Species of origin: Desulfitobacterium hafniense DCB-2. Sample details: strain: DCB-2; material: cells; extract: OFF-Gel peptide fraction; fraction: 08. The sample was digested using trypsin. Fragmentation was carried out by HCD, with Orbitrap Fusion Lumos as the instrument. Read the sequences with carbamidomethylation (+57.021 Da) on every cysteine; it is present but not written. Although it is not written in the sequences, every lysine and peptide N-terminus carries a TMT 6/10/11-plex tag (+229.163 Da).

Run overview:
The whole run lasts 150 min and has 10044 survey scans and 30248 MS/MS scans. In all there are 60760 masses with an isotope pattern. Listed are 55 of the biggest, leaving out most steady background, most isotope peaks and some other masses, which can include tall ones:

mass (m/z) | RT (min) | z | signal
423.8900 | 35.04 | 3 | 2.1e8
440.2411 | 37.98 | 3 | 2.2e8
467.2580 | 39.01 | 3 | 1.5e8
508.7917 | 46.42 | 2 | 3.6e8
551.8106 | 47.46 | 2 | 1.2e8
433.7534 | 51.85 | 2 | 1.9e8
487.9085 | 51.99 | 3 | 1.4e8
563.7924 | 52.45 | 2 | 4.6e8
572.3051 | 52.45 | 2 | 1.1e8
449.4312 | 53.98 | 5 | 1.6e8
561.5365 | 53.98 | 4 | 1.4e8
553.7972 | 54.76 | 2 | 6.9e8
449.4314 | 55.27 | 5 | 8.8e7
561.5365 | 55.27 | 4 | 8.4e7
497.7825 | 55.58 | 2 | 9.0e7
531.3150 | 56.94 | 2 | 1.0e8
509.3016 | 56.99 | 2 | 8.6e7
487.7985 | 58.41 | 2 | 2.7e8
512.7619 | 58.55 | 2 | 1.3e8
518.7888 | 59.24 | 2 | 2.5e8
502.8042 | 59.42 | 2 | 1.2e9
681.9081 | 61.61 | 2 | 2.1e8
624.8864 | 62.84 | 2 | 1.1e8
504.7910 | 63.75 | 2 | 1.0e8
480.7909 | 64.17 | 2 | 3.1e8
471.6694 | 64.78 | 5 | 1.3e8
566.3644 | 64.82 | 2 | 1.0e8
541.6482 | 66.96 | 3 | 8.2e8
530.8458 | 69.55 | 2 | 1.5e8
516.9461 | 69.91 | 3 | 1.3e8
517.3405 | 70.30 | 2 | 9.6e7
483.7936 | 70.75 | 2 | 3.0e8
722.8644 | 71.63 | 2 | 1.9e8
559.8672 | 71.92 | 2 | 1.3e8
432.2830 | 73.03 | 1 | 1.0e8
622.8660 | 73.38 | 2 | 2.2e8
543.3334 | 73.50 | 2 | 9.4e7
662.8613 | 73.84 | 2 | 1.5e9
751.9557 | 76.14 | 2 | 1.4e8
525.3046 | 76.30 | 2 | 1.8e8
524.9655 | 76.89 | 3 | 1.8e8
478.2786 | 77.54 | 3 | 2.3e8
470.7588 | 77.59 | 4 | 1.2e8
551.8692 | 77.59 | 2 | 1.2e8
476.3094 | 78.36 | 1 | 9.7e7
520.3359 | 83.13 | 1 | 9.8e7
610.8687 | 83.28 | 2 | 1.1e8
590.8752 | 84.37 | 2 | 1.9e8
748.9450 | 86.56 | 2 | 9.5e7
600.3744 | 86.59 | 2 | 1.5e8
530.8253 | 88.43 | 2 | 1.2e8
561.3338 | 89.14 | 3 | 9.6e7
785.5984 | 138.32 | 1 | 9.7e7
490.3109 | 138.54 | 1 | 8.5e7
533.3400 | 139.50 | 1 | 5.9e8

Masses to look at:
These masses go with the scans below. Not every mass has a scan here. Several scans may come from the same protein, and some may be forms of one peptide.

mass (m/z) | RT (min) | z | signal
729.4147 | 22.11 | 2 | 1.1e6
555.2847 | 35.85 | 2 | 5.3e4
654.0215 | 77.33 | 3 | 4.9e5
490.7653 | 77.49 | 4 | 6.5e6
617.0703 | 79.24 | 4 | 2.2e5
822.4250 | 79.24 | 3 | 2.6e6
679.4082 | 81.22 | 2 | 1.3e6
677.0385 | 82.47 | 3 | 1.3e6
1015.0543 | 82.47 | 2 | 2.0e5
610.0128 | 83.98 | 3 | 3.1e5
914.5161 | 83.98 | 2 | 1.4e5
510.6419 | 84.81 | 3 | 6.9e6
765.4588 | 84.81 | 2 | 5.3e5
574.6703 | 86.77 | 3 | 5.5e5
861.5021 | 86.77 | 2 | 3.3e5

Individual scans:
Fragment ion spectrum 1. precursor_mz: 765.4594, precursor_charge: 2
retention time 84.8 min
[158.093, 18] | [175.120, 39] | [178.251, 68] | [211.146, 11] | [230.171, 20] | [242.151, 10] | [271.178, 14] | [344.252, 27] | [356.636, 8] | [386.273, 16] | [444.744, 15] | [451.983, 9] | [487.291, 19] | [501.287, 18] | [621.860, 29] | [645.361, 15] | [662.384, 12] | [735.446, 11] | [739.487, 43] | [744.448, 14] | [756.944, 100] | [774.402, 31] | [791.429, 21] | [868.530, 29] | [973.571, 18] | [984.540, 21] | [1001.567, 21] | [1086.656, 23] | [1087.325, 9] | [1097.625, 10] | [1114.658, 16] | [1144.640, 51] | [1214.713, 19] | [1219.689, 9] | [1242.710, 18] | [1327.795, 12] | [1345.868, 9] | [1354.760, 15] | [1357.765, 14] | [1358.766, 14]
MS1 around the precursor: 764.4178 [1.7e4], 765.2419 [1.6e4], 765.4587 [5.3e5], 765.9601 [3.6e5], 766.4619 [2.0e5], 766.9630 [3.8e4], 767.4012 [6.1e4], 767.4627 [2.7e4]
Identified fragments: 158.093 y1-NH3, 175.120 y1, 211.146 int(PI), 230.171 tag ion, 242.151 int(LQ), 271.178 y2-NH3, 386.273 b1, 444.744 b5^2+, 501.287 b6^2+, 621.860 b8^2+, 645.361 b3-NH3, 662.384 b3, 739.487 y6, 756.944 precursor-NH3^2+, 774.402 b4-NH3, 791.429 b4, 868.530 y7, 973.571 a6, 984.540 b6-NH3, 1001.567 b6, 1086.656 a7, 1097.625 b7-NH3, 1114.658 b7, 1144.640 y9, 1214.713 a8, 1242.710 b8
Peptide call: RFEEPILQIR
Reliability: 0.99

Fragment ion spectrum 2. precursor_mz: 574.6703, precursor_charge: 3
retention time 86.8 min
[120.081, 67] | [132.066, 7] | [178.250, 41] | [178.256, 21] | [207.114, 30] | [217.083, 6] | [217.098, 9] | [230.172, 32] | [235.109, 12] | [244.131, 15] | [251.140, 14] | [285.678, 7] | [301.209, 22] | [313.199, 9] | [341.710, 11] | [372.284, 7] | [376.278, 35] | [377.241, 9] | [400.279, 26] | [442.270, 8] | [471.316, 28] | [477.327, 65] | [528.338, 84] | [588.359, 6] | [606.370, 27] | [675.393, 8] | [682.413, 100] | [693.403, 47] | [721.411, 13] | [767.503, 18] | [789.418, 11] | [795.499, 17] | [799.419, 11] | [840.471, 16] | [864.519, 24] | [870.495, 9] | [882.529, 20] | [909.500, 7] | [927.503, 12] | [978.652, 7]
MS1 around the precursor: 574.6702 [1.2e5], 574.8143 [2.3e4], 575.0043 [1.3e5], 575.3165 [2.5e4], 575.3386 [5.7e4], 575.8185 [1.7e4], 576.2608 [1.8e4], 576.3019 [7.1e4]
Identified fragments: 120.081 immonium F, 207.114 int(SF-CO), 217.083 int(SE), 217.098 int(SF-H2O), 230.172 tag ion, 235.109 int(SF), 301.209 b1, 372.284 a2, 376.278 y1, 400.279 b2, 471.316 b3, 477.327 y2, 528.338 b4, 588.359 y3-H2O, 606.370 y3, 675.393 y4-H2O, 682.413 b6, 693.403 y4, 767.503 a7, 795.499 b7, 840.471 y5, 864.519 b8-H2O, 882.529 b8, 909.500 y6-H2O, 927.503 y6
Peptide call: AVAGPGLSFSETK
Reliability: 0.99

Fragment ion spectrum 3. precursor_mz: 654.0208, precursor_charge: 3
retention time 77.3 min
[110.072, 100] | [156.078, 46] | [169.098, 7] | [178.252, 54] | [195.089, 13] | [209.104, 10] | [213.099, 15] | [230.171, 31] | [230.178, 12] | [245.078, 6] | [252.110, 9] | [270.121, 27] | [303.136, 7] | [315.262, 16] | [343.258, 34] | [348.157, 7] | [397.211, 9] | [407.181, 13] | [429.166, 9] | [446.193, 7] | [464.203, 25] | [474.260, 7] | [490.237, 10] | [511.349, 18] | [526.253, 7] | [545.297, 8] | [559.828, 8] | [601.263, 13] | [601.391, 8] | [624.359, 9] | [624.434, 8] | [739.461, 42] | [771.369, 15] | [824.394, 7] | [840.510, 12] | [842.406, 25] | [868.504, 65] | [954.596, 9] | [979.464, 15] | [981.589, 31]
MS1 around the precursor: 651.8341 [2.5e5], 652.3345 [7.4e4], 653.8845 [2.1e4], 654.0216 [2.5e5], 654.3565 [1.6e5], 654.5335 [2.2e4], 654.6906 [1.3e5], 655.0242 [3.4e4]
Identified fragments: 110.072 immonium H, 156.078 y1, 169.098 int(PA), 195.089 y2-H2O, 209.104 int(HA), 213.099 y2, 230.171 tag ion, 245.078 int(DE), 252.110 y3-H2O, 270.121 y3, 315.262 a1, 343.258 b1, 397.211 int(PALD), 407.181 y4, 464.203 y5, 490.237 y10^2+, 511.349 b3, 526.253 int(PALDE), 559.828 b8^2+, 601.263 y6, 624.434 b4, 739.461 b5, 771.369 y8, 840.510 a6, 842.406 y9, 868.504 b6, 979.464 y10, 981.589 b7
Peptide call: LPALDEIHAGLHGHGGH
Reliability: 0.99

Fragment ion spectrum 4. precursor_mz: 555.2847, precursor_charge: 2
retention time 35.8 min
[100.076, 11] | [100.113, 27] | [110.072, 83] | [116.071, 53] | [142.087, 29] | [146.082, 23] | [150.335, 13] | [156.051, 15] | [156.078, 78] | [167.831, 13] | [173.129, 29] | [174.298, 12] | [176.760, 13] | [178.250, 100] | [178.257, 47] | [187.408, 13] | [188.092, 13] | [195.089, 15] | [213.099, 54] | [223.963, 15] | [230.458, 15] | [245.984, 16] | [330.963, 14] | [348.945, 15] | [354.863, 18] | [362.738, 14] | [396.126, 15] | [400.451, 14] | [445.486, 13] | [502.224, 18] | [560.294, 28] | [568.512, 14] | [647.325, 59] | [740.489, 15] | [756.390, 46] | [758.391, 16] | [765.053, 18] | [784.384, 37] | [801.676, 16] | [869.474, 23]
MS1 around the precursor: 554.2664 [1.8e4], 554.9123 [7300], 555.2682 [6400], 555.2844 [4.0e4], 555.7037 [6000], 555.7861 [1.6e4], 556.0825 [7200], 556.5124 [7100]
Identified fragments: 110.072 immonium H, 156.078 y1, 195.089 y2-H2O, 213.099 y2, 560.294 b3, 647.325 b4, 756.390 a5, 784.384 b5
Peptide call: NSESHLGH
Reliability: 0.99

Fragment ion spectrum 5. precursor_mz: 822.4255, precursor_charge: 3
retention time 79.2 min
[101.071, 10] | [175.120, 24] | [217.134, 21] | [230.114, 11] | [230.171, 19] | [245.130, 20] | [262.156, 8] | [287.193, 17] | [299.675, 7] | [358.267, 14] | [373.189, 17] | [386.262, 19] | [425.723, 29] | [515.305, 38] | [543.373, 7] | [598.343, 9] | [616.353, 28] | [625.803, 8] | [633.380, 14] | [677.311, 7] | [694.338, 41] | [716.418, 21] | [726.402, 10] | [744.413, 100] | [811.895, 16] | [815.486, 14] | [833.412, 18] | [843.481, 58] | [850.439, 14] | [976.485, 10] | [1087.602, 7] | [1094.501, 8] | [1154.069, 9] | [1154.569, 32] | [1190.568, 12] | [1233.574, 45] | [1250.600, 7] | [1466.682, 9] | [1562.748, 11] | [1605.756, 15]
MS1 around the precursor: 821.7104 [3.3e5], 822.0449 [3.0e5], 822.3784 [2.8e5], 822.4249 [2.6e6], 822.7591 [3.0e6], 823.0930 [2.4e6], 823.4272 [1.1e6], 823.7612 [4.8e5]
Identified fragments: 101.071 immonium Q, 175.120 y1, 217.134 int(PF-CO), 230.114 int(TQ), 230.171 tag ion, 245.130 int(PF), 287.193 b1, 358.267 a2, 373.189 int(PFQ), 386.262 b2, 425.723 y6^2+, 515.305 b3, 598.343 b4-H2O, 616.353 b4, 625.803 y10^2+, 677.311 y5-NH3, 694.338 y5, 716.418 a5, 726.402 b5-H2O, 744.413 b5, 811.895 y13^2+, 815.486 a6, 833.412 y6-NH3, 843.481 b6, 850.439 y6, 1087.602 b8, 1233.574 y10-NH3, 1250.600 y10, 1605.756 y13-NH3
Peptide call: GVETQVPFQPTSDRPVYCR
Reliability: 0.99

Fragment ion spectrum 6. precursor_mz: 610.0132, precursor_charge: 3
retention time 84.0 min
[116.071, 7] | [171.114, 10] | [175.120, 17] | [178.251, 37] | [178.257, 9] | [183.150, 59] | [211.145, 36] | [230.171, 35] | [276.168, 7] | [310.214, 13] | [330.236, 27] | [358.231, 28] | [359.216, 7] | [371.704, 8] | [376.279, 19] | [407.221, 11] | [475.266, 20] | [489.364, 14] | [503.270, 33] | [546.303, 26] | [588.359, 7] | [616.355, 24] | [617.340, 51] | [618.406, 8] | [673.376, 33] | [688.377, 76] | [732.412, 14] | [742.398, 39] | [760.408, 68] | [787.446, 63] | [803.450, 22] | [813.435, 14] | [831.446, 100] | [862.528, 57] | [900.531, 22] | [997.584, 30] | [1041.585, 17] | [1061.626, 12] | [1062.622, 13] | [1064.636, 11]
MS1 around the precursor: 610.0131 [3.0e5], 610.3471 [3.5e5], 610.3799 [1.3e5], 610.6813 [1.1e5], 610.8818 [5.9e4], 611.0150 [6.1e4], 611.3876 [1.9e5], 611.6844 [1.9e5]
Identified fragments: 171.114 int(GL), 175.120 y1, 183.150 int(PI-CO), 211.145 int(PI), 230.171 tag ion, 276.168 y2, 310.214 int(PIV), 359.216 b1, 475.266 y4, 503.270 b3, 546.303 y5, 588.359 a4, 616.355 b4, 617.340 y6, 673.376 b5, 688.377 y7, 732.412 a6, 742.398 b6-H2O, 760.408 b6, 787.446 y8, 803.450 a7, 813.435 b7-H2O, 831.446 b7, 900.531 y9, 997.584 y10, 1041.585 b9
Peptide call: ESGLGSAPIVAAAAQTR
Reliability: 0.99

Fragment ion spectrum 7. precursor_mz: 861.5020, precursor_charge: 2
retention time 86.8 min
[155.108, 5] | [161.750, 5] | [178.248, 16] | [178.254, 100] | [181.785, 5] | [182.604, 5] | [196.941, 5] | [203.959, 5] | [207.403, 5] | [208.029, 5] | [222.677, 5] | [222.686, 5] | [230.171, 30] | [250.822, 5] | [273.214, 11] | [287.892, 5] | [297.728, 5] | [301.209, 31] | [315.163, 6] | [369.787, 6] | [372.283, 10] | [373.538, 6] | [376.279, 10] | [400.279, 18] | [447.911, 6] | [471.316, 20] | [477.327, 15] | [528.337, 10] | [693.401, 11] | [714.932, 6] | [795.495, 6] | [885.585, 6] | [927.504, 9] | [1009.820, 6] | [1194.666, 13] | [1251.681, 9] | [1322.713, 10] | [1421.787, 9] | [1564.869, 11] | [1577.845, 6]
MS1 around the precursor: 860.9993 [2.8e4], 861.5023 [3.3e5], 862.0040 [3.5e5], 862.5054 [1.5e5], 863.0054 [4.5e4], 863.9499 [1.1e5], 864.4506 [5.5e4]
The same neutral mass as scan 2, at another charge and at about the same time. The peaks in common include scan 2's b2, b3, b4, b7, y1, y2, y4 and y6.
Identified fragments: 230.171 tag ion, 273.214 a1, 301.209 b1, 372.283 a2, 376.279 y1, 400.279 b2, 471.316 b3, 477.327 y2, 528.337 b4, 693.401 y4, 795.495 b7, 927.504 y6, 1194.666 y9, 1251.681 y10, 1322.713 y11, 1421.787 y12
Peptide call: AVAGPGLSFSETK
Reliability: 0.99

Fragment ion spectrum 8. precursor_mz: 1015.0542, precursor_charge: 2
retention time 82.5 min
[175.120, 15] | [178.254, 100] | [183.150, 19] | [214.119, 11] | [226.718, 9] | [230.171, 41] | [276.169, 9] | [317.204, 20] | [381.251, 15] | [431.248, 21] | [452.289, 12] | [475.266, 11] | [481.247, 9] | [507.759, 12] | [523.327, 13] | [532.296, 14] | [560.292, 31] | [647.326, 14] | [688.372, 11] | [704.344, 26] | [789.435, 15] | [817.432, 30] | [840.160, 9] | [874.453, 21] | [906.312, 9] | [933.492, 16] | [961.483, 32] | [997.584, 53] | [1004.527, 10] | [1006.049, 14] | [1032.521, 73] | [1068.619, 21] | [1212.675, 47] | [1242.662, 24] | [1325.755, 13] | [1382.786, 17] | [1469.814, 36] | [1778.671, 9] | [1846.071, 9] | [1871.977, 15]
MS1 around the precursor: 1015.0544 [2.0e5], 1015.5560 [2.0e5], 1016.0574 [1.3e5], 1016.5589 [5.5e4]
Compared with scan 6, this peptide measures about 201.08 Da heavier. Recurring here: scan 6's y1, y2, y4, y7 and y10. Shifted by that mass: scan 6's b1 to 560.292 (b3 here), b3 to 704.344 (b5 here), b4 to 817.432 (b6 here), b5 to 874.453 (b7 here), b6 to 961.483 (b8 here).
Identified fragments: 175.120 y1, 214.119 int(AAA), 230.171 tag ion, 276.169 y2, 317.204 b1, 381.251 int(APIV), 431.248 b2, 452.289 int(PIVAA), 475.266 y4, 523.327 int(PIVAAA), 532.296 a3, 560.292 b3, 647.326 b4, 688.372 y7, 704.344 b5, 789.435 a6, 817.432 b6, 874.453 b7, 933.492 a8, 961.483 b8, 997.584 y10, 1004.527 a9, 1006.049 precursor-H2O^2+, 1032.521 b9, 1068.619 y11, 1212.675 y13, 1242.662 b11, 1325.755 y14, 1382.786 y15, 1469.814 y16
Peptide call: SNESGLGSAPIVAAAAQTR
Reliability: 0.99

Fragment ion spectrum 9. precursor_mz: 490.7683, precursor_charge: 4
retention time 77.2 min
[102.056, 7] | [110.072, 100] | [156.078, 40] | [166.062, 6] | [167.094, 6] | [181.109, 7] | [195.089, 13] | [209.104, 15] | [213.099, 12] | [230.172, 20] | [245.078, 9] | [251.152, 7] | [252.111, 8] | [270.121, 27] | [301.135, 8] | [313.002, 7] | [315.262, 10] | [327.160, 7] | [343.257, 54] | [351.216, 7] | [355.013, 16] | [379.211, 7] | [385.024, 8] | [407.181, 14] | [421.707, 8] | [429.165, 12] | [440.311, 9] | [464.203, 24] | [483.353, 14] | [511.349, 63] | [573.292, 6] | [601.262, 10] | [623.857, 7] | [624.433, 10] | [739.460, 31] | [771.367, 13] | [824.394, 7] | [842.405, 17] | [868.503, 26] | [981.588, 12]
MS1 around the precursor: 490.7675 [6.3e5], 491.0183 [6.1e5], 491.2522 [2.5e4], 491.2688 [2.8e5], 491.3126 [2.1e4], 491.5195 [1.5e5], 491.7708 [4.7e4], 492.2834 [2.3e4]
Same neutral mass as scan 3, at another charge and at about the same time. The peaks in common include scan 3's y1, y2, y3, y4, y5, y6, y8 and y9.
Identified fragments: 102.056 immonium E, 110.072 immonium H, 156.078 y1, 181.109 int(HA-CO), 195.089 y2-H2O, 209.104 int(HA), 213.099 y2, 230.172 tag ion, 245.078 int(DE), 251.152 int(IH), 252.111 y3-H2O, 270.121 y3, 301.135 y6^2+, 315.262 a1, 327.160 y10^3+, 343.257 b1, 379.211 int(IHAG), 407.181 y4, 421.707 y9^2+, 440.311 b2, 464.203 y5, 483.353 a3, 511.349 b3, 601.262 y6, 623.857 b10^2+, 624.433 b4, 739.460 b5, 771.367 y8, 842.405 y9, 868.503 b6, 981.588 b7
Peptide call: LPALDEIHAGLHGHGGH
Reliability: 0.99

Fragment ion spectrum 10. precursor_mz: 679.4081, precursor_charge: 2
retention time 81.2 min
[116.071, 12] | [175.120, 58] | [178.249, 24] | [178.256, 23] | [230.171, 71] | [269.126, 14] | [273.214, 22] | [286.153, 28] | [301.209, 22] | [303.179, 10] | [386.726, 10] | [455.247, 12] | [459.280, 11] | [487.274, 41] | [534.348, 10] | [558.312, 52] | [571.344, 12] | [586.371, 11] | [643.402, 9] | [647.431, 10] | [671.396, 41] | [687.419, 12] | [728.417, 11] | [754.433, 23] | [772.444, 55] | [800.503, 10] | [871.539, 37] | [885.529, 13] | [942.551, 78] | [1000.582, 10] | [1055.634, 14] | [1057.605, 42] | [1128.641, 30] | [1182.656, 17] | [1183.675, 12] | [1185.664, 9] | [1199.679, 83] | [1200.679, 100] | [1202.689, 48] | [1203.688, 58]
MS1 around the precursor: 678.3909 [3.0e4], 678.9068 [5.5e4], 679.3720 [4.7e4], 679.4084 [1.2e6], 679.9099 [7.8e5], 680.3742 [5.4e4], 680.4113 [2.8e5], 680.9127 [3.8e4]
Identified fragments: 175.120 y1, 230.171 tag ion, 273.214 a1, 286.153 y2-NH3, 301.209 b1, 303.179 y2, 459.280 a3, 487.274 b3, 558.312 b4, 586.371 y5, 643.402 a5, 671.396 b5, 687.419 y6, 754.433 b6-H2O, 772.444 b6, 800.503 y7, 871.539 y8, 885.529 b7, 942.551 b8, 1000.582 y9, 1055.634 b9, 1057.605 y10
Peptide call: AGEAITLGIQR
Reliability: 0.99

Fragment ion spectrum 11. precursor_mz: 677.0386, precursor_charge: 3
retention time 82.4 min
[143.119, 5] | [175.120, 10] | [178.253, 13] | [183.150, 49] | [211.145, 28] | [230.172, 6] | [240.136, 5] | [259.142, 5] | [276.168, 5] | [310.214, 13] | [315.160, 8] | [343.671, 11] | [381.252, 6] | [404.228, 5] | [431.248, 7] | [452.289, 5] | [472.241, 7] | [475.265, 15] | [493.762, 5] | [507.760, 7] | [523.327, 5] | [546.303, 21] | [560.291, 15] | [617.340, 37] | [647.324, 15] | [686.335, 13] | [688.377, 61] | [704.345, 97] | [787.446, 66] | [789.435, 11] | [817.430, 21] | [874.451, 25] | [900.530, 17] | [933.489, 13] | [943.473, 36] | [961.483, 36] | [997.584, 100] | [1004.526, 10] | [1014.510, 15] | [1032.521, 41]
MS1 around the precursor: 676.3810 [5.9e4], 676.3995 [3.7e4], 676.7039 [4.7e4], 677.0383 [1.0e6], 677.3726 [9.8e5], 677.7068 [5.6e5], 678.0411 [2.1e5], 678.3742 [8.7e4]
The same neutral mass as scan 8, in a different charge state and at about the same time. Recurring here: scan 8's b7, b8, b9, y1, y2, y4, y7 and y10.
Identified fragments: 175.120 y1, 183.150 int(PI-CO), 211.145 int(PI), 230.172 tag ion, 259.142 y2-NH3, 276.168 y2, 310.214 int(PIV), 381.252 int(APIV), 404.228 y3, 431.248 b2, 452.289 int(PIVAA), 475.265 y4, 523.327 int(PIVAAA), 546.303 y5, 560.291 b3, 617.340 y6, 647.324 b4, 686.335 b5-H2O, 688.377 y7, 704.345 b5, 787.446 y8, 789.435 a6, 817.430 b6, 874.451 b7, 900.530 y9, 933.489 a8, 943.473 b8-H2O, 961.483 b8, 997.584 y10, 1004.526 a9, 1014.510 b9-H2O, 1032.521 b9
Peptide call: SNESGLGSAPIVAAAAQTR
Reliability: 0.99

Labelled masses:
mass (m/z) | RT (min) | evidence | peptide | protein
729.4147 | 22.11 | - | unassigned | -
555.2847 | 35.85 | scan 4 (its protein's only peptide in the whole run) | NSESHLGH | msrA (rests on one peptide)
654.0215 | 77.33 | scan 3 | LPALDEIHAGLHGHGGH | Dinitrogenase iron-molybdenum cofactor biosynthesis protein (B8FRA7)
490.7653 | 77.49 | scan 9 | LPALDEIHAGLHGHGGH | Dinitrogenase iron-molybdenum cofactor biosynthesis protein (B8FRA7)
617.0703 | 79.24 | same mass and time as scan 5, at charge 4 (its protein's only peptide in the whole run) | GVETQVPFQPTSDRPVYCR | Uncharacterized protein (B8FYZ6) (rests on one peptide)
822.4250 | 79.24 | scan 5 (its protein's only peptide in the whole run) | GVETQVPFQPTSDRPVYCR | Uncharacterized protein (B8FYZ6) (rests on one peptide)
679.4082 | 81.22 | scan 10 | AGEAITLGIQR | Glycerate kinase (B8G2F9)
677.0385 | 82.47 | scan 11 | SNESGLGSAPIVAAAAQTR | Amino acid carrier protein (B8G0E2)
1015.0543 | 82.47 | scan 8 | SNESGLGSAPIVAAAAQTR | Amino acid carrier protein (B8G0E2)
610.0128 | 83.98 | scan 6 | ESGLGSAPIVAAAAQTR | Amino acid carrier protein (B8G0E2)
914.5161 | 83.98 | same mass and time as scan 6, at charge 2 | ESGLGSAPIVAAAAQTR | Amino acid carrier protein (B8G0E2)
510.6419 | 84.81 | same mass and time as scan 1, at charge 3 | RFEEPILQIR | Molybdopterin molybdenumtransferase (B8FWH4)
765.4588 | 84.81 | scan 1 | RFEEPILQIR | Molybdopterin molybdenumtransferase (B8FWH4)
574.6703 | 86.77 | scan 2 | AVAGPGLSFSETK | Molybdopterin molybdenumtransferase (B8FWH4)
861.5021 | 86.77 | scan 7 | AVAGPGLSFSETK | Molybdopterin molybdenumtransferase (B8FWH4)

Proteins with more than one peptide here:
- Scans 1, 2 and 7: 2 peptides of Molybdopterin molybdenumtransferase (Dhaf_2761, B8FWH4). These scans cover residues 75-87 and 158-167 of its 340 residues.
- Scans 6, 8 and 11: 2 peptides of Amino acid carrier protein (Dhaf_4884, B8G0E2). These scans cover residues 272-290 of its 460 residues.